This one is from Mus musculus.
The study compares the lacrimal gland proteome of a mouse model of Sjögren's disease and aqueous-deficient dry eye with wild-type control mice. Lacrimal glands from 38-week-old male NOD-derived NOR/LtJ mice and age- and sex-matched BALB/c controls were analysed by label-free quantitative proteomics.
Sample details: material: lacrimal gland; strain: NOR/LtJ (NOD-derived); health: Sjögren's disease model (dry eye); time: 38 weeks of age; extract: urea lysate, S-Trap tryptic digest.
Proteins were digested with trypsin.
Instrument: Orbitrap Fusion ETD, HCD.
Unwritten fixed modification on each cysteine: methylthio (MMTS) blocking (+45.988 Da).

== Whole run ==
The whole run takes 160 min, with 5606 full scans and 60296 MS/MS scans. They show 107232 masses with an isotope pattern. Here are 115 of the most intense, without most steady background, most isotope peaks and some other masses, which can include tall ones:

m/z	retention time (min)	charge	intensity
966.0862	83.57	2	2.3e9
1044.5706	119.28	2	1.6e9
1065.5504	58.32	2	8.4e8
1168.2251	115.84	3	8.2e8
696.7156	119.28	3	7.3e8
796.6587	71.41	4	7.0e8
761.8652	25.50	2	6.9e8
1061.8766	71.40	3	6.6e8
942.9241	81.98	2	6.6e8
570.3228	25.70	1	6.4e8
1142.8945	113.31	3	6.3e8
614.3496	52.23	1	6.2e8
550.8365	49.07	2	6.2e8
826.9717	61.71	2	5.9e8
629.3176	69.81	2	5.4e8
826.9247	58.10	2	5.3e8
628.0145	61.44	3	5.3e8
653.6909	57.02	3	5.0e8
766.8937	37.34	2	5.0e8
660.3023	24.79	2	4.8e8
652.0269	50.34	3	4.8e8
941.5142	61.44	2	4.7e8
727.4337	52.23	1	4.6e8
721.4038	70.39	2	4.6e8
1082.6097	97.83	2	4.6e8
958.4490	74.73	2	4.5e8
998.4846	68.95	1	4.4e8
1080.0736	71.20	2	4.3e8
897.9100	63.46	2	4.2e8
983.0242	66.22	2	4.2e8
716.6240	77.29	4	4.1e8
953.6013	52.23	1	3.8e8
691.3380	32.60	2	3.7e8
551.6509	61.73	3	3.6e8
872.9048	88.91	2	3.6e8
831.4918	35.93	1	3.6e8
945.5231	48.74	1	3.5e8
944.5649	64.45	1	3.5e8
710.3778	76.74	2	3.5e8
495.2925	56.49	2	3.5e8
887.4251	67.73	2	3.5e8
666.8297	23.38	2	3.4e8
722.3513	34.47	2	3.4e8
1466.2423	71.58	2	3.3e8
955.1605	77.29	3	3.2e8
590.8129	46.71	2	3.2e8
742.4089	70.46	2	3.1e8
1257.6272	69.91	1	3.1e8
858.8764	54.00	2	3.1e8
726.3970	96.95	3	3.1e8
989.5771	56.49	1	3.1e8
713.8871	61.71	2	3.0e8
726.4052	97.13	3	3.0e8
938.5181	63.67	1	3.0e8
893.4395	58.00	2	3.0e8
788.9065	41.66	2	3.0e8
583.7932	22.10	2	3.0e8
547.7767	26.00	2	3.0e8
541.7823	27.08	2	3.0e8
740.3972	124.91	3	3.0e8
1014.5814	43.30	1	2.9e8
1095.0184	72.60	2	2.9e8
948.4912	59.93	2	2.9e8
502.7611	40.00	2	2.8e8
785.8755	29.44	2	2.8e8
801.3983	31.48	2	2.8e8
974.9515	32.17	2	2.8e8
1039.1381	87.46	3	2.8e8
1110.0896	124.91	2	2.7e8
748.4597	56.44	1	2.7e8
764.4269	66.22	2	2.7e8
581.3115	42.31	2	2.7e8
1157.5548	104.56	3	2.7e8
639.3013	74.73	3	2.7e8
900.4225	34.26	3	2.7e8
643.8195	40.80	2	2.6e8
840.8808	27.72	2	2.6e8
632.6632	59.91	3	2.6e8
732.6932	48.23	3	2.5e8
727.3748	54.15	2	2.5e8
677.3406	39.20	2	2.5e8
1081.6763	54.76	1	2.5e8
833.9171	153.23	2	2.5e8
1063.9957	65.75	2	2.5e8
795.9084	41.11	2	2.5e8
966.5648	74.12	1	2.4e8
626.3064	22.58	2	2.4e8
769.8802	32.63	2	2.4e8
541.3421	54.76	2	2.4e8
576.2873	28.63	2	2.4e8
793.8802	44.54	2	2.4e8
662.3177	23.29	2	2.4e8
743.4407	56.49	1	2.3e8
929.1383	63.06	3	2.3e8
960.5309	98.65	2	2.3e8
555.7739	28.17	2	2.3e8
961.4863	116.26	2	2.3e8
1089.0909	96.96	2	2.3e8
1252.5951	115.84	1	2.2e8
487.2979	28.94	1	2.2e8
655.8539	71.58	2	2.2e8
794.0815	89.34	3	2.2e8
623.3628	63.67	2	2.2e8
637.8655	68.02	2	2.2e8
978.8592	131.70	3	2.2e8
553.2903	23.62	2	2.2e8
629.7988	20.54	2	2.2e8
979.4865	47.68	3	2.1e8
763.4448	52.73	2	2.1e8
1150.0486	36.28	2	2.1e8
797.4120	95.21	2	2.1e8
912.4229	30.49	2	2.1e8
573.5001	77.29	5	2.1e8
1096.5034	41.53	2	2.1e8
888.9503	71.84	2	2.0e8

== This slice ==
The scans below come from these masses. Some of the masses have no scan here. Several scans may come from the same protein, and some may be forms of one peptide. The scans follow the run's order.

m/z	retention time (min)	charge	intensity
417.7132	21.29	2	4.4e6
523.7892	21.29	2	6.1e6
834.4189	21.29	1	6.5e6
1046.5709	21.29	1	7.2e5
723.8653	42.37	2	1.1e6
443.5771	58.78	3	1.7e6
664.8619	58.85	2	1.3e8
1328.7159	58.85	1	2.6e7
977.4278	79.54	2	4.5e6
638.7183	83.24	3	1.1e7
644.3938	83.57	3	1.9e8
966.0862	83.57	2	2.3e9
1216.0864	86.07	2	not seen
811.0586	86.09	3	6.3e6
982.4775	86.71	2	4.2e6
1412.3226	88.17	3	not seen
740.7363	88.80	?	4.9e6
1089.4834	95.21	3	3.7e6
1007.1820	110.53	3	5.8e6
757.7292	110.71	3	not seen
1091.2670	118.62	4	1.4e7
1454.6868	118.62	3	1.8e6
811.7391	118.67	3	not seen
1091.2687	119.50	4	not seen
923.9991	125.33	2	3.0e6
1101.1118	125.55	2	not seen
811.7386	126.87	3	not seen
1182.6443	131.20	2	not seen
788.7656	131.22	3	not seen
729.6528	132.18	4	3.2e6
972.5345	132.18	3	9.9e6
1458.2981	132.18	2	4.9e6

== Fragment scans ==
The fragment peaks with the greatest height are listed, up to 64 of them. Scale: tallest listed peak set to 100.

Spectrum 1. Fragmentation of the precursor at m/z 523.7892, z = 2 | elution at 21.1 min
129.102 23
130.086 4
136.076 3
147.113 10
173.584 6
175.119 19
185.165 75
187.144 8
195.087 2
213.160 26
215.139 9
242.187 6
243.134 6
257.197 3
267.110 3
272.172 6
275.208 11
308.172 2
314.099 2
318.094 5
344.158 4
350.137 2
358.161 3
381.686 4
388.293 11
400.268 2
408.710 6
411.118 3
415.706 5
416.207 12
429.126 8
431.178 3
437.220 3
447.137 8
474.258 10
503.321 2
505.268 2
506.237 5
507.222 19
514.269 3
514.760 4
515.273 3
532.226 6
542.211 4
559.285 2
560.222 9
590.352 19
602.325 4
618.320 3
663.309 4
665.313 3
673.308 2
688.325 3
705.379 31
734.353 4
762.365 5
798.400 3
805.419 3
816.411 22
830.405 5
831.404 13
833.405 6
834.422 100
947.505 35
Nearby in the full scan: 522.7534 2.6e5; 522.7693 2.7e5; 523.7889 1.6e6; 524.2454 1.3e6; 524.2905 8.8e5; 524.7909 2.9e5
Best match: VLEDSDLKK - firm
From: Endoplasmic reticulum chaperone BiP (Hspa5, P20029)
Peak labels:
- y1-H2O, 129.102
- y1-NH3, 130.086
- y1, 147.113
- a2, 185.165
- b2, 213.160
- internal-LE-CO, 215.139
- internal-LK, 242.187
- internal-LE, 243.134
- y2-H2O, 257.197
- y2, 275.208
- internal-DSD, 318.094
- internal-LED, 358.161
- y3, 388.293
- y7-H2O++, 408.710
- internal-DSDL, 431.178
- internal-EDSD, 447.137
- y8++, 474.258
- y4, 503.321
- precursor-NH3++, 515.273
- y5, 590.352
- y6, 705.379
- y7-H2O, 816.411
- y7, 834.422
- y8, 947.505

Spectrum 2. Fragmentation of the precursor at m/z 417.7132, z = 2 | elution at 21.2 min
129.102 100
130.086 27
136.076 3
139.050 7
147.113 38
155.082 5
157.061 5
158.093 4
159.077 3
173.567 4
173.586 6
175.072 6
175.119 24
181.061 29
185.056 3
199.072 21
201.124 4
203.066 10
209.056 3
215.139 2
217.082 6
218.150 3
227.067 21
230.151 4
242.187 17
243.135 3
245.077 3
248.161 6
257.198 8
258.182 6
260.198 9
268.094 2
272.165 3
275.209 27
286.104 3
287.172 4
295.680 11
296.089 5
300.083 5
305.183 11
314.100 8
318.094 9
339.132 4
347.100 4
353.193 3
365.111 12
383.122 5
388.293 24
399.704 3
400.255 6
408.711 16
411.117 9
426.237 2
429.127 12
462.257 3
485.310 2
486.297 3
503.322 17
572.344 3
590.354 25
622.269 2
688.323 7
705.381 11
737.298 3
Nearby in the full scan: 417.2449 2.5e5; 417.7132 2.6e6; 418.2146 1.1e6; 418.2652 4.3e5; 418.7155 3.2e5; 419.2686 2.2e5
Compared with scan 1, this peptide measures about 212.15 Da lighter. The two peak together, so the shorter may have broken off the longer in the ion source. Shared peaks include that scan's y1, y2, y3, y4, y5 and y6.
Best match: EDSDLKK - firm
From: Endoplasmic reticulum chaperone BiP (Hspa5, P20029) (or a close relative)
Peak labels:
- y1-H2O, 129.102
- y1-NH3, 130.086
- y1, 147.113
- internal-DS-CO, 175.072
- internal-DS-H2O, 185.056
- internal-DS, 203.066
- a2, 217.082
- b2-H2O, 227.067
- internal-LK, 242.187
- b2, 245.077
- y2-H2O, 257.198
- y2-NH3, 258.182
- y2, 275.209
- y5++, 295.680
- internal-DSD-H2O, 300.083
- b3-H2O, 314.100
- internal-DSD, 318.094
- y6++, 353.193
- y3, 388.293
- precursor-H2O++, 408.711
- b4-H2O, 429.127
- y4-H2O, 485.310
- y4-NH3, 486.297
- y4, 503.322
- y5-H2O, 572.344
- y5, 590.354
- b6, 688.323
- y6, 705.381

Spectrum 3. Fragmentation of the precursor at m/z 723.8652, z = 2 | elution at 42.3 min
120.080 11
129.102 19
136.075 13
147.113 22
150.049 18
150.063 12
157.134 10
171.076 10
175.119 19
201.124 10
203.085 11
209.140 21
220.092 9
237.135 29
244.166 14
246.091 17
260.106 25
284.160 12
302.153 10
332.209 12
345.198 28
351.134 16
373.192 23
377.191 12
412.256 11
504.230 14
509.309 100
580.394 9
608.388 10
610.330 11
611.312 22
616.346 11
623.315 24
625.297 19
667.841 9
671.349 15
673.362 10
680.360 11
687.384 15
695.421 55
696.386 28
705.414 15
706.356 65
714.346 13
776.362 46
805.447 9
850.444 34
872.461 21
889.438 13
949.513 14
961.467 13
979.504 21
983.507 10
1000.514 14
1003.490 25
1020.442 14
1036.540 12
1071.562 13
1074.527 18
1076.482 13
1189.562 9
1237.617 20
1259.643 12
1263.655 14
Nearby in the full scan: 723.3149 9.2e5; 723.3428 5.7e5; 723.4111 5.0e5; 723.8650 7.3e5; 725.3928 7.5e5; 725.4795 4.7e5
Best match: LSTAANIGQMDTPK - good
From: Solute carrier family 41 member 1 (Slc41a1, Q8BJA2)
Peak labels:
- y1-H2O, 129.102
- y1, 147.113
- b2, 201.124
- y2, 244.166
- b3-H2O, 284.160
- y7, 776.362
- y8, 889.438
- y9, 1003.490
- y10, 1074.527

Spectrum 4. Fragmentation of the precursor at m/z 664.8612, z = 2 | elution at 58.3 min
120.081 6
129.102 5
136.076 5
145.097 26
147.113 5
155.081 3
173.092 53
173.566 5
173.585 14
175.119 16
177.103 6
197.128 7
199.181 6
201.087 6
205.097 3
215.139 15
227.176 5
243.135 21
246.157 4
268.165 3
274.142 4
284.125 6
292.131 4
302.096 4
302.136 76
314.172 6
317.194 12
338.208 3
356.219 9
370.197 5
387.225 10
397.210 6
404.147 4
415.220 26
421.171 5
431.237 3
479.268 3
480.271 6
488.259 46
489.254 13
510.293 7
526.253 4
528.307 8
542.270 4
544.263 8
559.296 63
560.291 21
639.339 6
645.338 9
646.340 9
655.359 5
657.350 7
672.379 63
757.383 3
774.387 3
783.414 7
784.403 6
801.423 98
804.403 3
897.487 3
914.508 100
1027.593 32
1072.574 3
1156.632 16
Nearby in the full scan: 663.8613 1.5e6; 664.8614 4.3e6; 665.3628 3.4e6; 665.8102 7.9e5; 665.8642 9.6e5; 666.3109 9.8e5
Best match: TAEILELAGNAAR - firm
From: Histone H2A type 1-B (H2ac4, C0HKE1) (or a close relative)
Peak labels:
- a2, 145.097
- b2-H2O, 155.081
- b2, 173.092
- y1, 175.119
- internal-IL-CO, 199.181
- internal-AE, 201.087
- internal-EI-CO, 215.139
- internal-IL, 227.176
- internal-EI, 243.135
- y2, 246.157
- a3, 274.142
- b3-H2O, 284.125
- b3, 302.136
- internal-AEI, 314.172
- y3, 317.194
- internal-EIL-H2O, 338.208
- internal-EIL, 356.219
- a4, 387.225
- b4-H2O, 397.210
- b4, 415.220
- y4, 431.237
- y5, 488.259
- b5-H2O, 510.293
- b5, 528.307
- y6-NH3, 542.270
- y6, 559.296
- b6-H2O, 639.339
- y7-NH3, 655.359
- b6, 657.350
- y7, 672.379
- y8-H2O, 783.414
- y8-NH3, 784.403
- y8, 801.423
- y9-NH3, 897.487
- y9, 914.508
- y10, 1027.593
- y11, 1156.632

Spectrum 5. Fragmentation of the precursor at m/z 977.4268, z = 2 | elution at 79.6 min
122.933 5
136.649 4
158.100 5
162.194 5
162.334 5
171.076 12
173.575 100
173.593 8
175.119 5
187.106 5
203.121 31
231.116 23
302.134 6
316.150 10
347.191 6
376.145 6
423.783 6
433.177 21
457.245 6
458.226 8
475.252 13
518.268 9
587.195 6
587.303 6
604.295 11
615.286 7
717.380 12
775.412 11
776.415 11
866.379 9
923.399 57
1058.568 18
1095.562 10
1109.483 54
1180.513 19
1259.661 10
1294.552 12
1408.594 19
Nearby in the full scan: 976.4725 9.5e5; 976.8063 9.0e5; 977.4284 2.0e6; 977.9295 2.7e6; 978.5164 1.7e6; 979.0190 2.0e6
Best match: MVSDINNAWGCLEQAEK - firm
From: Alpha-actinin-1 (Actn1, Q7TPR4)
Peak labels:
- internal-VS, 187.106
- a2, 203.121
- b2, 231.116
- internal-VSD, 302.134
- internal-SDI, 316.150
- y3, 347.191
- b4, 433.177
- y4-H2O, 457.245
- y4-NH3, 458.226
- y4, 475.252
- y5, 604.295
- y6, 717.380
- y7, 866.379
- y8, 923.399
- y9, 1109.483
- y10, 1180.513
- y11, 1294.552
- y12, 1408.594

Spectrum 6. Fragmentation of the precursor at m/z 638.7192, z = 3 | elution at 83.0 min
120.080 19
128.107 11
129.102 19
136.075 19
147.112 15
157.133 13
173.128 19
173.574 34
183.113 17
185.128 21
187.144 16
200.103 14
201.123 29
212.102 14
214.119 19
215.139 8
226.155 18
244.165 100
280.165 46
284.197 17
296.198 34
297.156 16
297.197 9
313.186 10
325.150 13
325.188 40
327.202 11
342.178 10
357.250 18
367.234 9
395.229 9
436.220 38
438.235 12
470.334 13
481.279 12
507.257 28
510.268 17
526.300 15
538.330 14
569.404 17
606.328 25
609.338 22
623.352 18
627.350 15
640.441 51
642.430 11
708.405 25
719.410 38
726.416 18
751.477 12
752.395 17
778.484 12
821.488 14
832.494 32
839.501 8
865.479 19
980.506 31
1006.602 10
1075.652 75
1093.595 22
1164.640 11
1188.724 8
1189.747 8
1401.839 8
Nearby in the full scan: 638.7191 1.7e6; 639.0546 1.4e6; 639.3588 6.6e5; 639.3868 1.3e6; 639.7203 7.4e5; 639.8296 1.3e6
Best match: VTIAQGGVLPN(-17.03)IQAVLLPK - tentative; or VTIAQGGVLPNIQ(-17.03)AVLLPK - speculative
Localization is not certain.
From: Histone H2A type 1-B (H2ac4, C0HKE1) (or a close relative), if the peptide is right
Peak labels (best match):
- y1-H2O, 129.102
- y1, 147.112
- internal-IA-CO, 157.133
- a2, 173.128
- b2-H2O, 183.113
- internal-IA, 185.128
- internal-TI-CO, 187.144
- internal-AQ, 200.103
- b2, 201.123
- internal-GGV, 214.119
- internal-TI, 215.139
- y2-H2O, 226.155
- y2, 244.165
- internal-AVL, 284.197
- b3-H2O, 296.198
- internal-IAQ, 313.186
- internal-GGVL, 327.202
- internal-QGGV, 342.178
- y3, 357.250
- b4-H2O, 367.234
- internal-PN(-17.03)IQ, 436.220
- y4, 470.334
- internal-PN(-17.03)IQA, 507.257
- y10++, 538.330
- y5, 569.404
- internal-PN(-17.03)IQAV, 606.328
- b7-H2O, 609.338
- b7, 627.350
- y6, 640.441
- b8-H2O, 708.405
- b8, 726.416
- y7-NH3, 751.477
- b9-H2O, 821.488
- b9, 839.501
- y10, 1075.652
- y11, 1188.724
- y14, 1401.839

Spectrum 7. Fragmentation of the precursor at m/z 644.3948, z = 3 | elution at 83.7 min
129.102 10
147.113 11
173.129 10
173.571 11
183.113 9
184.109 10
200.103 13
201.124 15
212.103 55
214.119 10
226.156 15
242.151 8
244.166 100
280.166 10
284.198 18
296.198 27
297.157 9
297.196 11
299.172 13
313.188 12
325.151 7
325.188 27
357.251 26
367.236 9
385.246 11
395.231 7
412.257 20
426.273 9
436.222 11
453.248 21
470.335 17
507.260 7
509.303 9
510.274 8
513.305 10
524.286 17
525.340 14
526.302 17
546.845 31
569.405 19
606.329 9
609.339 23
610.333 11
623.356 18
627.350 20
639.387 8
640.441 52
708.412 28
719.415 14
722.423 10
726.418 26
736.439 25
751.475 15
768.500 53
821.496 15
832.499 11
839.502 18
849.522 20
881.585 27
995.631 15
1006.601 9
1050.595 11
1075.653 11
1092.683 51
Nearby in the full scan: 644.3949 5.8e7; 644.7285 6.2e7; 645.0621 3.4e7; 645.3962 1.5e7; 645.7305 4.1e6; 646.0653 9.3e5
Best match: VTIAQGGVLPNIQAVLLPK - firm
From: Histone H2A type 1-B (H2ac4, C0HKE1) (or a close relative)
Peak labels:
- y1-H2O, 129.102
- y1, 147.113
- a2, 173.129
- b2-H2O, 183.113
- internal-PN-CO, 184.109
- internal-AQ, 200.103
- b2, 201.124
- internal-PN, 212.103
- internal-GGV, 214.119
- y2-H2O, 226.156
- internal-IQ, 242.151
- y2, 244.166
- internal-AVL, 284.198
- b3-H2O, 296.198
- internal-QAV, 299.172
- internal-IAQ, 313.188
- internal-LPN, 325.188
- y3, 357.251
- b4-H2O, 367.236
- b4, 385.246
- internal-IQAV, 412.257
- internal-PNIQ, 453.248
- y4, 470.335
- b5, 513.305
- internal-PNIQA, 524.286
- y10++, 546.845
- y5, 569.405
- b7-H2O, 609.339
- internal-PNIQAV, 623.356
- b7, 627.350
- y6, 640.441
- b8-H2O, 708.412
- b8, 726.418
- y7-NH3, 751.475
- y7, 768.500
- b9-H2O, 821.496
- b9, 839.502
- y8, 881.585
- y9, 995.631
- b11, 1050.595
- y10-NH3, 1075.653
- y10, 1092.683

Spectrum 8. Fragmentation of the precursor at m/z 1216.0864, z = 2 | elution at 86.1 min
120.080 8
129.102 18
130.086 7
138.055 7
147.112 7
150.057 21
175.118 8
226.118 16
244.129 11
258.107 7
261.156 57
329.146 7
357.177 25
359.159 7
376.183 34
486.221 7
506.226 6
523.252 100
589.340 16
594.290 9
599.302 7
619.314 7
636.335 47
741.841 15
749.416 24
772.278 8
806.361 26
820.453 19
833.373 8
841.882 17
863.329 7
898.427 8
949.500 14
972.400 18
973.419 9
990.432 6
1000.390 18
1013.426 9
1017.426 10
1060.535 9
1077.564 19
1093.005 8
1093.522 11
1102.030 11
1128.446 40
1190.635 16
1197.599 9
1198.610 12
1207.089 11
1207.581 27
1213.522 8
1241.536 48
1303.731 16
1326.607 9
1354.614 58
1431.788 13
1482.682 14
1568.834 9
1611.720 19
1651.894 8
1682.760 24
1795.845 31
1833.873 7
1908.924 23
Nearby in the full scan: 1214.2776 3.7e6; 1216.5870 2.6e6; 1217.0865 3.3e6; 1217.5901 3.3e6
Best match: IDQLECDHQLIQEALIFDNK - firm
From: Alpha-actinin-1 (Actn1, Q7TPR4)
Peak labels:
- imm F, 120.080
- y1-H2O, 129.102
- y1-NH3, 130.086
- y1, 147.112
- y2-NH3, 244.129
- internal-QE, 258.107
- y2, 261.156
- internal-QEA, 329.146
- b3, 357.177
- y3-NH3, 359.159
- y3, 376.183
- internal-DQLE, 486.221
- y4-NH3, 506.226
- y4, 523.252
- b5, 599.302
- y5-NH3, 619.314
- y5, 636.335
- b12++, 741.841
- y6, 749.416
- b13++, 806.361
- y7, 820.453
- b14-NH3++, 833.373
- b14++, 841.882
- b7, 863.329
- b15++, 898.427
- y8, 949.500
- b8, 1000.390
- y9-NH3, 1060.535
- y9, 1077.564
- y18-NH3++, 1093.522
- y18++, 1102.030
- b9, 1128.446
- y10, 1190.635
- precursor-H2O++, 1207.089
- precursor-NH3++, 1207.581
- b10, 1241.536
- y11, 1303.731
- b11, 1354.614
- y12, 1431.788
- b12, 1482.682
- y13, 1568.834
- b13, 1611.720
- b14, 1682.760
- b15, 1795.845
- b16, 1908.924

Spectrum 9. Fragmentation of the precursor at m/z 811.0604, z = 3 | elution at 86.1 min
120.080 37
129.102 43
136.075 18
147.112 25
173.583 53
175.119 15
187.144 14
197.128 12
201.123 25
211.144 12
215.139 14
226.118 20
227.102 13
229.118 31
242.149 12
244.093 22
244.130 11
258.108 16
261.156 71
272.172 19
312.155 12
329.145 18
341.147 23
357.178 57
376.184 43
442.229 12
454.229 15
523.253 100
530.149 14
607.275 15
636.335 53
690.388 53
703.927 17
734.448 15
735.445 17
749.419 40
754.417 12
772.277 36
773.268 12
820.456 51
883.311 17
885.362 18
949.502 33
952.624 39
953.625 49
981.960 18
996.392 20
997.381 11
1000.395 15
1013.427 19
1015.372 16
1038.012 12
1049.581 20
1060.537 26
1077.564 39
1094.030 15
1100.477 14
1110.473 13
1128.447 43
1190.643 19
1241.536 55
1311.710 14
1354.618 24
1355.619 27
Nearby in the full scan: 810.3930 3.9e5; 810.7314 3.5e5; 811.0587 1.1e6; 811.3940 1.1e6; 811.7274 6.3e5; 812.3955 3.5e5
Same neutral mass as scan 8, at another charge and at about the same time. Shared peaks include scan 8's y3, y4, y5, y6, y7, y8, y9 and y10.
Best match: IDQLECDHQLIQEALIFDNK - firm
From: Alpha-actinin-1 (Actn1, Q7TPR4)
Peak labels:
- imm F, 120.080
- y1-H2O, 129.102
- y1, 147.112
- a2, 201.123
- b2, 229.118
- internal-QL, 242.149
- internal-DQ, 244.093
- y2-NH3, 244.130
- internal-QE, 258.108
- y2, 261.156
- internal-QEA, 329.145
- b3, 357.178
- y3, 376.184
- internal-IQEA, 442.229
- y4, 523.253
- internal-CDHQ, 530.149
- y5, 636.335
- y6, 749.419
- y7, 820.456
- y8, 949.502
- b8, 1000.395
- y17++, 1038.012
- y9-NH3, 1060.537
- y9, 1077.564
- b9, 1128.447
- y10, 1190.643
- b10, 1241.536
- b11, 1354.618
- b11 isotope, 1355.619

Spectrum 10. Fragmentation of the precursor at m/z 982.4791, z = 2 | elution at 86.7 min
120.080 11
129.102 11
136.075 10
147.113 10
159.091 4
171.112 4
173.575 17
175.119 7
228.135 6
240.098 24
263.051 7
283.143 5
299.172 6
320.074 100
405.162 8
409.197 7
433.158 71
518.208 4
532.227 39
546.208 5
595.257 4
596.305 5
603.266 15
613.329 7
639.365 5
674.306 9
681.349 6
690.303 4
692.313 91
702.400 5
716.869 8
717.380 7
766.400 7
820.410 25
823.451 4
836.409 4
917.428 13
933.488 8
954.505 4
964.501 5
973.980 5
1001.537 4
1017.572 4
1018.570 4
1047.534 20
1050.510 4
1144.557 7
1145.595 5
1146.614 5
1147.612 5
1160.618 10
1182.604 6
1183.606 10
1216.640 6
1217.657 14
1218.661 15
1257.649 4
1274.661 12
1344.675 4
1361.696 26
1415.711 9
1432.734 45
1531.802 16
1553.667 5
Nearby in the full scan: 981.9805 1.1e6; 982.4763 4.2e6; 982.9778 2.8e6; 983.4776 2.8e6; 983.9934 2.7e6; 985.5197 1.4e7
Best match: (+42.01)-ACGLVASNLNLKPGECLK - firm
From: Galectin-1 (Lgals1, P16045)
Peak labels:
- y1-H2O, 129.102
- y1, 147.113
- internal-GL, 171.112
- internal-NL, 228.135
- b2, 263.051
- b3, 320.074
- a4, 405.162
- y3, 409.197
- b4, 433.158
- b5, 532.227
- internal-PGECL, 546.208
- y5, 595.257
- b6, 603.266
- y6-H2O, 674.306
- y12++, 681.349
- b7, 690.303
- y6, 692.313
- y13++, 716.869
- y14++, 766.400
- y7, 820.410
- b9, 917.428
- y8, 933.488
- y9, 1047.534
- b11, 1144.557
- y10, 1160.618
- y11-NH3, 1257.649
- y11, 1274.661
- y12-NH3, 1344.675
- y12, 1361.696
- y13-NH3, 1415.711
- y13, 1432.734
- y14, 1531.802

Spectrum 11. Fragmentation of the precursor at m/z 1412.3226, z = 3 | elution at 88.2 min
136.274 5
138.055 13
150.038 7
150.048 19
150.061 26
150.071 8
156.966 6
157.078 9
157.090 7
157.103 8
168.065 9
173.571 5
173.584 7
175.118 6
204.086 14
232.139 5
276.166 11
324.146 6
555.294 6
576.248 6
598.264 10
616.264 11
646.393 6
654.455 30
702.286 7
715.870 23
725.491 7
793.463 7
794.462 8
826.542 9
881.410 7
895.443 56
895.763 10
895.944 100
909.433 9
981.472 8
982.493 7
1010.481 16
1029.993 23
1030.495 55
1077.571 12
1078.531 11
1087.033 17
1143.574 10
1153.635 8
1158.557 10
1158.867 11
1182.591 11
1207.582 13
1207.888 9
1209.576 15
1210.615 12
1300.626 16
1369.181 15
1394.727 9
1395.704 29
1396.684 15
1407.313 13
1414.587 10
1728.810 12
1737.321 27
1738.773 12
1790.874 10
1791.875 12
Best match: SNTGGQAFPQCVFDHWQILPGDPFDN(+0.98)SSRPSQVVAETR - speculative; or SNTGGQAFPQCVFDHWQILPGDPFDNSSRPSQ(+0.98)VVAETR - speculative
Localization is not certain.
From: Elongation factor 2 (Eef2, P58252), if the peptide is right
Peak labels (best match):
- y1, 175.118
- y2, 276.166
- b7-H2O, 598.264
- b7, 616.264
- y16++, 895.944
- y19++, 1030.495
- y20-NH3++, 1078.531
- y20++, 1087.033
- y21++, 1143.574
- y22++, 1207.582
- y23++, 1300.626
- y24++, 1369.181
- y16, 1790.874
- y16 isotope, 1791.875

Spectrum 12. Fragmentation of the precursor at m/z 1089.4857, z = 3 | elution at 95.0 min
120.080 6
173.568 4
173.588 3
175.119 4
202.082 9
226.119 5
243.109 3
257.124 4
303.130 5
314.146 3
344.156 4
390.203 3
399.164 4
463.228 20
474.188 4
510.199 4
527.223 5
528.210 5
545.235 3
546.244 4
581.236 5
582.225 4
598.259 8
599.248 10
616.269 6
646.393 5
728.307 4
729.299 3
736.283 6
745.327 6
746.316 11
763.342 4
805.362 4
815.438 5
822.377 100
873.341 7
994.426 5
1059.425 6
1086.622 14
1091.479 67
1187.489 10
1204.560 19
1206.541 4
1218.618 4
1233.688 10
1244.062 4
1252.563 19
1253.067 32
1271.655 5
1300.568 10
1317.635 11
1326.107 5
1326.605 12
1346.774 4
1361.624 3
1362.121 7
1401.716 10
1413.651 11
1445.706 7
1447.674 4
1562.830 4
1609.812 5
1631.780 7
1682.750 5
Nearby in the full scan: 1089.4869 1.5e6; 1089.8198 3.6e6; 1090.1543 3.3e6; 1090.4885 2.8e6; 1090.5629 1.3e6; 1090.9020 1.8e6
Best match: SNTGGQAFPQCVFDHWQILPGDPFDNSSR - firm
From: Elongation factor 2 (Eef2, P58252)
Peak labels:
- imm F, 120.080
- y1, 175.119
- b2, 202.082
- internal-PQ, 226.119
- internal-GGQ, 243.109
- internal-GQA, 257.124
- b3, 303.130
- internal-GGQA, 314.146
- internal-TGGQ, 344.156
- b5-H2O, 399.164
- y4, 463.228
- internal-PQCV, 474.188
- b6-H2O, 527.223
- b6-NH3, 528.210
- b6, 545.235
- y10++, 546.244
- b7-H2O, 598.259
- b7-NH3, 599.248
- b7, 616.269
- internal-PQCVFD, 736.283
- b8-H2O, 745.327
- b8-NH3, 746.316
- b8, 763.342
- y7, 822.377
- y9, 994.426
- y10, 1091.479
- y11, 1204.560
- y21-NH3++, 1244.062
- y21++, 1252.563
- y21++ isotope, 1253.067
- y12, 1317.635
- y22++, 1326.107
- y22++ isotope, 1326.605
- y23++, 1361.624
- y23++ isotope, 1362.121
- y13, 1445.706
- y14, 1631.780

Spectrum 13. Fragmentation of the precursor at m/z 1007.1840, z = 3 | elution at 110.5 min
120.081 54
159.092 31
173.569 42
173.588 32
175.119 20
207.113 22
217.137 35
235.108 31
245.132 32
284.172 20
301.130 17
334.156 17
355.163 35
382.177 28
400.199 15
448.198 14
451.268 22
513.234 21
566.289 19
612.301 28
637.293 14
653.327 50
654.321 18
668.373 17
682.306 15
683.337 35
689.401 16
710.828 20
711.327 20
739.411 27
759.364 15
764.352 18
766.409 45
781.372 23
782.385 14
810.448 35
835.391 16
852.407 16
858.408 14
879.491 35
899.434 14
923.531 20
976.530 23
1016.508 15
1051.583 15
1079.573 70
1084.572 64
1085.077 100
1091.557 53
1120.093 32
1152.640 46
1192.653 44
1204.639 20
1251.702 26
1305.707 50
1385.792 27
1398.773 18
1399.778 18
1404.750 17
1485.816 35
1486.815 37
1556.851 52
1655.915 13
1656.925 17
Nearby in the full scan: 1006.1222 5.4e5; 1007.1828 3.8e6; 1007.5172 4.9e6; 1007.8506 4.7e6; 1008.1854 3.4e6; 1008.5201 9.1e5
Best match: SFFWNVAPGAESAVASFVTQLAAAEALHK - firm
From: Nicastrin (Ncstn, P57716)
Peak labels:
- imm F, 120.081
- imm W, 159.092
- a2, 207.113
- b2, 235.108
- y2, 284.172
- internal-PGAE, 355.163
- b3, 382.177
- internal-WNV, 400.199
- internal-FWN, 448.198
- y4-NH3, 451.268
- internal-PGAESA, 513.234
- y6, 668.373
- b5, 682.306
- y7, 739.411
- b6, 781.372
- y8, 810.448
- b7, 852.407
- y9, 923.531
- y10, 1051.583
- y22++, 1084.572
- y22++ isotope, 1085.077
- y23++, 1120.093
- y11, 1152.640
- y12, 1251.702
- y13, 1398.773
- y13 isotope, 1399.778
- y14, 1485.816
- y14 isotope, 1486.815
- y15, 1556.851
- y16, 1655.915
- y16 isotope, 1656.925

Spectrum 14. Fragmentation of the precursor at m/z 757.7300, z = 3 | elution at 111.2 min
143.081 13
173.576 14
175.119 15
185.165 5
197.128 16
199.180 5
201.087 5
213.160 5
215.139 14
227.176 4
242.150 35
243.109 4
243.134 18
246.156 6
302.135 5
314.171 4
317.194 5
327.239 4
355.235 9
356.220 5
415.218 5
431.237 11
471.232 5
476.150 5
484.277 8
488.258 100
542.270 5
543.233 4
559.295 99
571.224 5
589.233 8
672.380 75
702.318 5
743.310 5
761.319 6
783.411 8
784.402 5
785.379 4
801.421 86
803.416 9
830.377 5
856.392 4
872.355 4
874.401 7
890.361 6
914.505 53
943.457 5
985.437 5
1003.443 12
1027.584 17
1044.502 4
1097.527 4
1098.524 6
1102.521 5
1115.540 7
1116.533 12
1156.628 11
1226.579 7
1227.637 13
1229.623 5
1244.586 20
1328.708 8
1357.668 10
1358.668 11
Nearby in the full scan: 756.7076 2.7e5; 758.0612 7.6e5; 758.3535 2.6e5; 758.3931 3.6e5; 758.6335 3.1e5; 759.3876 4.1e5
Best match: DLCKPNSLVVEIPPFRNQR - good
From: Nuclear factor of activated T-cells, cytoplasmic 1 (Nfatc1, O88942)
Peak labels:
- y1, 175.119
- b5++, 302.135
- y7, 914.505
- y8, 1027.584
- b10-H2O, 1097.527
- b10-NH3, 1098.524
- b10, 1115.540
- y9, 1156.628
- b11-H2O, 1226.579
- b11, 1244.586
- b12, 1357.668
- b12 isotope, 1358.668

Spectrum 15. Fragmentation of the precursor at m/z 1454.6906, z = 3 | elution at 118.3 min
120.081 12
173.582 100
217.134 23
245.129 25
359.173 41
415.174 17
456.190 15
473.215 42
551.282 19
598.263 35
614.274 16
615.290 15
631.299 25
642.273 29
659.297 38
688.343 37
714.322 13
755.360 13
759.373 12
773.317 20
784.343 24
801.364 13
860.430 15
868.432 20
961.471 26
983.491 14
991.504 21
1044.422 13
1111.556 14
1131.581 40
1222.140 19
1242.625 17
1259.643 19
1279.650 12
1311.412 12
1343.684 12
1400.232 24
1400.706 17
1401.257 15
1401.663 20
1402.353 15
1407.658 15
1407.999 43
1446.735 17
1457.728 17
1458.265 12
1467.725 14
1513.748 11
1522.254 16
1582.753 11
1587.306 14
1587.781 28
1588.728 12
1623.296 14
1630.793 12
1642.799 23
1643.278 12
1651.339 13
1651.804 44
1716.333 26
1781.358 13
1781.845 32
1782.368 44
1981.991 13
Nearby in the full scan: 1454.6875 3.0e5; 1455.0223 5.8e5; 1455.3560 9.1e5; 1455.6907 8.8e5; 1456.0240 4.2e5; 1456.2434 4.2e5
Best match: AAPFNNWMEGAMEDLQDTFIVHTIEEIQGLTTAHEQFK - good
From: Alpha-actinin-1 (Actn1, Q7TPR4)
Peak labels:
- imm F, 120.081
- internal-PFN, 359.173
- internal-NNW, 415.174
- internal-PFNN, 473.215
- y4, 551.282
- b6-NH3, 598.263
- b6, 615.290
- internal-PFNNW, 659.297
- y5, 688.343
- y6, 759.373
- b7-NH3, 784.343
- b7, 801.364
- y7, 860.430
- y8, 961.471
- y17++, 991.504
- b9-NH3, 1044.422
- y10, 1131.581
- y11-NH3, 1242.625
- y11, 1259.643
- y27++, 1587.306
- y14, 1630.793
- y29-NH3++, 1642.799
- y31++, 1781.358
- y31++ isotope, 1781.845
- y17, 1981.991

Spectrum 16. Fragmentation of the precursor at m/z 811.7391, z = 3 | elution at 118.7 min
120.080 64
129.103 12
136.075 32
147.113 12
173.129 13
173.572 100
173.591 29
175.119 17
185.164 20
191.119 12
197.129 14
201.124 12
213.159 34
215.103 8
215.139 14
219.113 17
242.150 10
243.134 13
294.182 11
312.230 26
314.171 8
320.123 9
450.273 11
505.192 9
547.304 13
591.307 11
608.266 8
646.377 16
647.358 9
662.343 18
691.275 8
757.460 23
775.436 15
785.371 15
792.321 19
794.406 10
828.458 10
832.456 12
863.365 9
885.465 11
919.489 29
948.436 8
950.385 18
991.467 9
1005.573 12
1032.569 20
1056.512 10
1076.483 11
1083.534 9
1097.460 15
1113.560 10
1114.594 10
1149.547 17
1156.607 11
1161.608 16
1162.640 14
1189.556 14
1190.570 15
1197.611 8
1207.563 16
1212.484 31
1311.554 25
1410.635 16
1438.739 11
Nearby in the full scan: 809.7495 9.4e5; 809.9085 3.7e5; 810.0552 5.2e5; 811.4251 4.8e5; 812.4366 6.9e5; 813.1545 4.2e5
Best match: KEDVGTVVGIDLGTTYSCVGVFK - good
From: Endoplasmic reticulum chaperone BiP (Hspa5, P20029)
Peak labels:
- imm F, 120.080
- y1-H2O, 129.103
- imm Y, 136.075
- y1, 147.113
- y3++, 197.129
- y2, 294.182
- y4, 450.273
- y7, 785.371
- b8, 828.458
- b9, 885.465
- y8, 948.436
- b11, 1113.560
- y11-H2O, 1189.556
- y11, 1207.563

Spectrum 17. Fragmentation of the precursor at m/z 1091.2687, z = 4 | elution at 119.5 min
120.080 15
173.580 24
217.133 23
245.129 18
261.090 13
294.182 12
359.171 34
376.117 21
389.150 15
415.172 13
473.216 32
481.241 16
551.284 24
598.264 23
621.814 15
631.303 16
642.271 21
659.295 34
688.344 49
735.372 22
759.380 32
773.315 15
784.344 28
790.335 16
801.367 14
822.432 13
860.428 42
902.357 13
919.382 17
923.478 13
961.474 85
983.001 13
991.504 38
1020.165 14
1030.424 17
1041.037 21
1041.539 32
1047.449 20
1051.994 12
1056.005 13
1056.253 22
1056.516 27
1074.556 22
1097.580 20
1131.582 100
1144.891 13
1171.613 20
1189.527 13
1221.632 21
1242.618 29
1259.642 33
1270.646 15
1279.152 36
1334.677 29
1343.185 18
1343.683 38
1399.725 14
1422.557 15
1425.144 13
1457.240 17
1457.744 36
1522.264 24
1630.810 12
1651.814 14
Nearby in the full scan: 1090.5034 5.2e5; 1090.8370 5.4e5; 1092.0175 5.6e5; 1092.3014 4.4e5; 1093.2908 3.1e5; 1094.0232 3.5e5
The same neutral mass as scan 15, at another charge. Recurring here: that scan's y5, y6, y7, y8, y10, y11, y14 and y17++.
Best match: AAPFNNWMEGAMEDLQDTFIVHTIEEIQGLTTAHEQFK - firm
From: Alpha-actinin-1 (Actn1, Q7TPR4)
Peak labels:
- imm F, 120.080
- internal-PF-CO, 217.133
- internal-PF, 245.129
- internal-ME, 261.090
- y2, 294.182
- internal-PFN, 359.171
- internal-MED, 376.117
- internal-MEGA, 389.150
- internal-NNW, 415.172
- internal-PFNN, 473.216
- y8++, 481.241
- y4, 551.284
- b6-NH3, 598.264
- y11-NH3++, 621.814
- internal-PFNNW, 659.295
- y5, 688.344
- y6, 759.380
- b7-NH3, 784.344
- internal-PFNNWM, 790.335
- b7, 801.367
- y7, 860.428
- y8, 961.474
- y17-NH3++, 983.001
- y17++, 991.504
- y18++, 1041.037
- y18++ isotope, 1041.539
- y9, 1074.556
- y19++, 1097.580
- y10, 1131.582
- y21++, 1221.632
- y11-NH3, 1242.618
- y11, 1259.642
- y22-NH3++, 1270.646
- y22++, 1279.152
- y23-NH3++, 1334.677
- y23++, 1343.185
- y23++ isotope, 1343.683
- y24++, 1399.725
- y25++, 1457.240
- y25++ isotope, 1457.744
- y14, 1630.810

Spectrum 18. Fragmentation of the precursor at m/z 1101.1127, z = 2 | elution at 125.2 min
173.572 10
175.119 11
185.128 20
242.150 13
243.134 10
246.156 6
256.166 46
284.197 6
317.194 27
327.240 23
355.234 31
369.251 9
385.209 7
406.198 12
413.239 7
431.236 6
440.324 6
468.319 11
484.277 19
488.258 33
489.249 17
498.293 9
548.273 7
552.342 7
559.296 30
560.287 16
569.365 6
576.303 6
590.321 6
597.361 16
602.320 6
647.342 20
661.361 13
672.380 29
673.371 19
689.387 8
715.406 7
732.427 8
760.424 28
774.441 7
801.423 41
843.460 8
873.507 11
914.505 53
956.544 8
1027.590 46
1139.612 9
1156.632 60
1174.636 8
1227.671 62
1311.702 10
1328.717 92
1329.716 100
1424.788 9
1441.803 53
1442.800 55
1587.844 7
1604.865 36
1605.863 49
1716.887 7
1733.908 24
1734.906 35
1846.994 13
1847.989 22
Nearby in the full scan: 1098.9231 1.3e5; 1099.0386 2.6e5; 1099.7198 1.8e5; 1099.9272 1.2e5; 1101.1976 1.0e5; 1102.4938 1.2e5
Against scan 4, this peptide measures about 872.50 Da heavier. The peaks in common include scan 4's y4, y5, y6, y7, y8, y9, y10 and y11. Shifted by that mass: scan 4's b3 to 1174.636 (b11 here).
Best match: LAAVLEYLTAEILELAGNAAR - firm
From: Histone H2A type 1-B (H2ac4, C0HKE1) (or a close relative)
Peak labels:
- y1, 175.119
- b2, 185.128
- internal-AAV, 242.150
- internal-LE, 243.134
- y2, 246.156
- b3, 256.166
- internal-AVL, 284.197
- y3, 317.194
- a4, 327.240
- b4, 355.234
- internal-LEY, 406.198
- internal-AVLE, 413.239
- y4, 431.236
- a5, 440.324
- b5, 468.319
- y5, 488.258
- y6, 559.296
- a6, 569.365
- b6, 597.361
- y7, 672.380
- a7, 732.427
- b7, 760.424
- y8, 801.423
- b8, 873.507
- y9, 914.505
- b9-H2O, 956.544
- y10, 1027.590
- y11-NH3, 1139.612
- y11, 1156.632
- b11, 1174.636
- y12, 1227.671
- y13-NH3, 1311.702
- y13, 1328.717
- y13 isotope, 1329.716
- y14-NH3, 1424.788
- y14, 1441.803
- y14 isotope, 1442.800
- y15-NH3, 1587.844
- y15, 1604.865
- y15 isotope, 1605.863
- y16-NH3, 1716.887
- y16, 1733.908
- y16 isotope, 1734.906
- y17, 1846.994
- y17 isotope, 1847.989

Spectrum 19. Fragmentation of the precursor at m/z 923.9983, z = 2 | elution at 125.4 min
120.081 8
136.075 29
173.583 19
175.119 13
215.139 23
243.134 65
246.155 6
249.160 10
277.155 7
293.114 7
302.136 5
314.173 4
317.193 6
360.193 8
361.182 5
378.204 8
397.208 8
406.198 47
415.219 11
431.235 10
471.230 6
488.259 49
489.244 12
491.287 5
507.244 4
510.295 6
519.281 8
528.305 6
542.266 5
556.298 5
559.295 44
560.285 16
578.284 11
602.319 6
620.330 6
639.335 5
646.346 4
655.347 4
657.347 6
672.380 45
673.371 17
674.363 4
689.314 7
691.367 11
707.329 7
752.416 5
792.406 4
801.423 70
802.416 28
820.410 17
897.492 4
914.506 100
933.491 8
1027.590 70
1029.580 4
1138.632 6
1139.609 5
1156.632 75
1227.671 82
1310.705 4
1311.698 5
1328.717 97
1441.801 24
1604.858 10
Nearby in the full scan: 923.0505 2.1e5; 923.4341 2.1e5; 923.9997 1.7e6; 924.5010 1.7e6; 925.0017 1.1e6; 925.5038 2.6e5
Compared with scan 18, this peptide measures about 354.23 Da lighter. The peaks in common include that scan's y8, y9, y10, y11, y12, y13, y14 and y15. Moved by the same mass: scan 18's b6 to 243.134 (b2 here), b7 to 406.198 (b3 here), b8 to 519.281 (b4 here), b11 to 820.410 (b7 here).
Best match: LEYLTAEILELAGNAAR - firm
From: Histone H2A type 1-B (H2ac4, C0HKE1) (or a close relative)
Peak labels:
- imm Y, 136.075
- y1, 175.119
- a2, 215.139
- b2, 243.134
- y2, 246.155
- internal-YL-CO, 249.160
- internal-YL, 277.155
- internal-EY, 293.114
- internal-TAE, 302.136
- internal-AEI, 314.173
- y3, 317.193
- a3, 378.204
- b3, 406.198
- internal-LTAE, 415.219
- y4, 431.235
- y5-NH3, 471.230
- y5, 488.259
- a4, 491.287
- internal-EYLT, 507.244
- b4, 519.281
- y6-NH3, 542.266
- y6, 559.295
- b5-H2O, 602.319
- b5, 620.330
- y7-NH3, 655.347
- y7, 672.380
- b6, 691.367
- y8, 801.423
- b7, 820.410
- y9, 914.506
- b8, 933.491
- y10, 1027.590
- y11-H2O, 1138.632
- y11-NH3, 1139.609
- y11, 1156.632
- y12, 1227.671
- y13-H2O, 1310.705
- y13-NH3, 1311.698
- y13, 1328.717
- y14, 1441.801
- y15, 1604.858

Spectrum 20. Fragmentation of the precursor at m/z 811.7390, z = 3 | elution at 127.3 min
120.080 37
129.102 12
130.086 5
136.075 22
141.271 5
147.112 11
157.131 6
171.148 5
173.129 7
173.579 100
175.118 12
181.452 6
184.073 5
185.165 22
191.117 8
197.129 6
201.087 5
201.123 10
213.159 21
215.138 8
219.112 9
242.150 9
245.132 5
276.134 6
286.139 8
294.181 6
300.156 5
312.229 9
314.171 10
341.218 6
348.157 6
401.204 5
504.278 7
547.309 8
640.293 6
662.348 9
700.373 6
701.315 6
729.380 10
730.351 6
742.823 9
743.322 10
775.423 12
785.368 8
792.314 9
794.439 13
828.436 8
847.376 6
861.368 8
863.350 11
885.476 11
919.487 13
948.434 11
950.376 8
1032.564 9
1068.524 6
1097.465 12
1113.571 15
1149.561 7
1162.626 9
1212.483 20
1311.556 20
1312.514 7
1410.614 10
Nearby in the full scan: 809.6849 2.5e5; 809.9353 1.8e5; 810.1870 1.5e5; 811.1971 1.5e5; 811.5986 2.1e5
Same precursor as scan 16, but 9 min later. Shared peaks include that scan's b9, b11, y1, y2, y3++, y7 and y8.
Best match: KEDVGTVVGIDLGTTYSCVGVFK - good
From: Endoplasmic reticulum chaperone BiP (Hspa5, P20029)
Peak labels:
- imm F, 120.080
- y1-H2O, 129.102
- y1-NH3, 130.086
- imm Y, 136.075
- y1, 147.112
- y3++, 197.129
- internal-GID, 286.139
- y2, 294.181
- b7, 729.380
- y7, 785.368
- b8, 828.436
- b9, 885.476
- y8, 948.434
- b11, 1113.571

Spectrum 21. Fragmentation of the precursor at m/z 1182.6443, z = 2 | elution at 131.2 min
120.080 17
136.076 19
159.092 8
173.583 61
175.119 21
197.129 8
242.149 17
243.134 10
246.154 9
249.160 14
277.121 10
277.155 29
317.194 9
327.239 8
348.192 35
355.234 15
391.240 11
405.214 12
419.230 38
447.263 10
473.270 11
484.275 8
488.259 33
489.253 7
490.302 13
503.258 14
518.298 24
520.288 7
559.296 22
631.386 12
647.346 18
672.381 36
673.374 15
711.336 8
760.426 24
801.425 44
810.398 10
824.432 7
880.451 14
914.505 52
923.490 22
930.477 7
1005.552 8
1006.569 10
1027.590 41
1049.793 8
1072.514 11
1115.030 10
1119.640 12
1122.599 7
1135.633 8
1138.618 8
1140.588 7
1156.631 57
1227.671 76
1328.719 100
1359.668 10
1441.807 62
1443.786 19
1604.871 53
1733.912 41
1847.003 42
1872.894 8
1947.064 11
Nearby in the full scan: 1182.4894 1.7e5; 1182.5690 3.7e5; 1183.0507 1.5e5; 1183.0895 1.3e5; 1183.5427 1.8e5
Against scan 18, the neutral mass is about 163.06 Da heavier. Recurring here: that scan's y10, y11, y12, y13, y14, y15, y16 and y17. Shifted by that mass: scan 18's b2 to 348.192 (b3 here), b3 to 419.230 (b4 here), b4 to 518.298 (b5 here), b5 to 631.386 (b6 here), b6 to 760.426 (b7 here).
Best match: YLAAVLEYLTAEILELAGNAAR - firm
From: Histone H2A type 1-B (H2ac4, C0HKE1) (or a close relative)
Peak labels:
- imm Y, 136.076
- y1, 175.119
- internal-AAV, 242.149
- internal-LE, 243.134
- y2, 246.154
- a2, 249.160
- b2, 277.155
- y3, 317.194
- b3, 348.192
- internal-LAAV, 355.234
- b4, 419.230
- y5, 488.259
- a5, 490.302
- b5, 518.298
- y6, 559.296
- b6, 631.386
- y7, 672.381
- b7, 760.426
- y8, 801.425
- y9, 914.505
- b8, 923.490
- y10, 1027.590
- y11-H2O, 1138.618
- y11, 1156.631
- y12, 1227.671
- y13, 1328.719
- y14, 1441.807
- y15, 1604.871
- y16, 1733.912
- y17, 1847.003

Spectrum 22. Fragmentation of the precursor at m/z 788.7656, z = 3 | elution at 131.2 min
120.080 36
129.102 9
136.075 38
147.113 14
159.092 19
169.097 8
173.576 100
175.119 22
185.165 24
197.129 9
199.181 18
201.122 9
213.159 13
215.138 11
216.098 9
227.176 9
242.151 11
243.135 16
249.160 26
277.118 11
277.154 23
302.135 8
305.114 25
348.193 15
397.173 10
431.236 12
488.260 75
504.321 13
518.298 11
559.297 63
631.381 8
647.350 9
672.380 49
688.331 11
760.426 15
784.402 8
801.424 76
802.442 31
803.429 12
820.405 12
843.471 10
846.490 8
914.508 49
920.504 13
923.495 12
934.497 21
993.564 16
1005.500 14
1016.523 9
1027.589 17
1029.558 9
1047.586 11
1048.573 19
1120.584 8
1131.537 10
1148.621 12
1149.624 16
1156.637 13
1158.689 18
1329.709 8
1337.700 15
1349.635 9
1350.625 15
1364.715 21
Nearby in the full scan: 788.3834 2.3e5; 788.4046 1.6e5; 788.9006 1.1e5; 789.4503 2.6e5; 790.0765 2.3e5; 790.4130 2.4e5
Same neutral mass as scan 21, at another charge and at about the same time. Recurring here: scan 21's y1, y5, y6, y7, y8, y9, y10 and y11.
Best match: YLAAVLEYLTAEILELAGNAAR - firm
From: Histone H2A type 1-B (H2ac4, C0HKE1) (or a close relative)
Peak labels:
- imm Y, 136.075
- y1, 175.119
- internal-VL-CO, 185.165
- internal-LT-H2O, 197.129
- internal-IL-CO, 199.181
- internal-VL, 213.159
- internal-LT, 215.138
- internal-IL, 227.176
- internal-AAV, 242.151
- internal-LE, 243.135
- a2, 249.160
- b2, 277.154
- internal-TAE, 302.135
- b3, 348.193
- y4, 431.236
- y5, 488.260
- b5, 518.298
- y6, 559.297
- b6, 631.381
- y7, 672.380
- b7, 760.426
- y8-NH3, 784.402
- y8, 801.424
- y9, 914.508
- b8, 923.495
- y10, 1027.589
- y11, 1156.637
- b12, 1337.700

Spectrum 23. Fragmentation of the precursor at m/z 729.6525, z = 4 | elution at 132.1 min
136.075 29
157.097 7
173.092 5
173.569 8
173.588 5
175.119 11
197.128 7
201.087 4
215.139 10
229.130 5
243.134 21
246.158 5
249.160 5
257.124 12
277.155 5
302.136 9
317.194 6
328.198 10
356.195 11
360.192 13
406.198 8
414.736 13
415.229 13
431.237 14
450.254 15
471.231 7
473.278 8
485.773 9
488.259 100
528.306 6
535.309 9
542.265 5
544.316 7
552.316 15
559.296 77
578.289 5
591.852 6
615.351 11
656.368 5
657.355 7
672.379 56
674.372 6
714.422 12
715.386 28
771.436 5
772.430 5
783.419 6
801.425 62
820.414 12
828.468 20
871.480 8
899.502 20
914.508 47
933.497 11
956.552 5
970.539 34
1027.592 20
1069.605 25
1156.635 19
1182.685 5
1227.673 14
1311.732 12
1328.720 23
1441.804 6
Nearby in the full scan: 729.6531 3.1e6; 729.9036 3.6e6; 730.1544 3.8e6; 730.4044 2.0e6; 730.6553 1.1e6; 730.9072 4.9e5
Against scan 22, the neutral mass is about 551.31 Da heavier. Shared peaks include that scan's y4, y5, y6, y7, y8, y9, y10 and y11. Shifted by that mass: that scan's b2 to 828.468 (b9 here), b3 to 899.502 (b10 here), b5 to 1069.605 (b12 here), b6 to 1182.685 (b13 here), b7 to 1311.732 (b14 here).
Best match: VGAGAPVYLAAVLEYLTAEILELAGNAAR - firm
From: Histone H2A type 1-B (H2ac4, C0HKE1) (or a close relative)
Peak labels:
- imm Y, 136.075
- b2, 157.097
- internal-TA, 173.092
- y1, 175.119
- internal-PV, 197.128
- internal-AE, 201.087
- internal-LT, 215.139
- y2-NH3, 229.130
- internal-LE, 243.134
- y2, 246.158
- internal-YL-CO, 249.160
- internal-NAA, 257.124
- internal-YL, 277.155
- internal-TAE, 302.136
- y3, 317.194
- a5, 328.198
- b5, 356.195
- internal-PVY, 360.192
- internal-LEY, 406.198
- y4, 431.237
- y5-NH3, 471.231
- internal-PVYL, 473.278
- y5, 488.259
- y6-NH3, 542.265
- internal-PVYLA, 544.316
- b7, 552.316
- y6, 559.296
- internal-PVYLAA, 615.351
- y7, 672.379
- b8, 715.386
- y8-H2O, 783.419
- y8, 801.425
- b9, 828.468
- b10, 899.502
- y9, 914.508
- b11, 970.539
- y10, 1027.592
- b12, 1069.605
- y11, 1156.635
- b13, 1182.685
- y12, 1227.673
- b14, 1311.732
- y13, 1328.720
- y14, 1441.804

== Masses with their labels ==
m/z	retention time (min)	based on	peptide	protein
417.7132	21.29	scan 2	EDSDLKK	Hspa5 (or a close relative)
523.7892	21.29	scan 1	VLEDSDLKK	Hspa5
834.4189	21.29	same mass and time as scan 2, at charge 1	EDSDLKK	Hspa5 (or a close relative)
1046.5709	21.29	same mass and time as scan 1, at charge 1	VLEDSDLKK	Hspa5
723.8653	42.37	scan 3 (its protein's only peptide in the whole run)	LSTAANIGQMDTPK	Slc41a1 (rests on one peptide)
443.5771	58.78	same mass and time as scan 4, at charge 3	TAEILELAGNAAR	H2ac4 (or a close relative)
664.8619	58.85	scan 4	TAEILELAGNAAR	H2ac4 (or a close relative)
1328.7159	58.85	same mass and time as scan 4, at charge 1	TAEILELAGNAAR	H2ac4 (or a close relative)
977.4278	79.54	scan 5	MVSDINNAWGCLEQAEK	Actn1
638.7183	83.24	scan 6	VTIAQGGVLPN(-17.03)IQAVLLPK (only a guess)	H2ac4 (or a close relative), if the peptide is right
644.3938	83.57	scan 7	VTIAQGGVLPNIQAVLLPK	H2ac4 (or a close relative)
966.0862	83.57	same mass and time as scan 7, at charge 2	VTIAQGGVLPNIQAVLLPK	H2ac4 (or a close relative)
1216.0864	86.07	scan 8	IDQLECDHQLIQEALIFDNK	Actn1
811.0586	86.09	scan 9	IDQLECDHQLIQEALIFDNK	Actn1
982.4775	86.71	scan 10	(+42.01)-ACGLVASNLNLKPGECLK	Lgals1
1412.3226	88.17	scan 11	SNTGGQAFPQCVFDHWQILPGDPFDN(+0.98)SSRPSQVVAETR (only a guess)	Eef2, if the peptide is right
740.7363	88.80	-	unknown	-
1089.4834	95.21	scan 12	SNTGGQAFPQCVFDHWQILPGDPFDNSSR	Eef2
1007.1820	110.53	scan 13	SFFWNVAPGAESAVASFVTQLAAAEALHK	Ncstn
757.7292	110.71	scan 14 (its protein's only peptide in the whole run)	DLCKPNSLVVEIPPFRNQR	Nfatc1 (rests on one peptide)
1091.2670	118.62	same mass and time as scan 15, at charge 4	AAPFNNWMEGAMEDLQDTFIVHTIEEIQGLTTAHEQFK	Actn1
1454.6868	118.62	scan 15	AAPFNNWMEGAMEDLQDTFIVHTIEEIQGLTTAHEQFK	Actn1
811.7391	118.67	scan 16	KEDVGTVVGIDLGTTYSCVGVFK	Hspa5
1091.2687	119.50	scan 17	AAPFNNWMEGAMEDLQDTFIVHTIEEIQGLTTAHEQFK	Actn1
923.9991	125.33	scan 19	LEYLTAEILELAGNAAR	H2ac4 (or a close relative)
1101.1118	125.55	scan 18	LAAVLEYLTAEILELAGNAAR	H2ac4 (or a close relative)
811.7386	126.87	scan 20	KEDVGTVVGIDLGTTYSCVGVFK	Hspa5
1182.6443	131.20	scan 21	YLAAVLEYLTAEILELAGNAAR	H2ac4 (or a close relative)
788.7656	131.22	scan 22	YLAAVLEYLTAEILELAGNAAR	H2ac4 (or a close relative)
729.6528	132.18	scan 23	VGAGAPVYLAAVLEYLTAEILELAGNAAR	H2ac4 (or a close relative)
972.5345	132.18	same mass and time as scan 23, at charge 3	VGAGAPVYLAAVLEYLTAEILELAGNAAR	H2ac4 (or a close relative)
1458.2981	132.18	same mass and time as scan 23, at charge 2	VGAGAPVYLAAVLEYLTAEILELAGNAAR	H2ac4 (or a close relative)

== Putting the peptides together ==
- Scans 1, 2, 16 and 20: 3 peptides of Endoplasmic reticulum chaperone BiP (Hspa5, P20029). These scans cover residues 25-47 and 346-354 of its 655 residues. 1 of the peptides could also come from a close relative.
- Scans 4, 7, 18, 19, 21, 22 and 23: 6 peptides of Histone H2A type 1-B (H2ac4, C0HKE1). These scans cover residues 44-72 and 101-119 of its 130 residues. Each could also come from a close relative. Scan 6 may belong here too.
- Scans 5, 8, 9, 15 and 17: 3 peptides of Alpha-actinin-1 (Actn1, Q7TPR4). These scans cover residues 360-376, 518-555 and 685-704 of its 892 residues.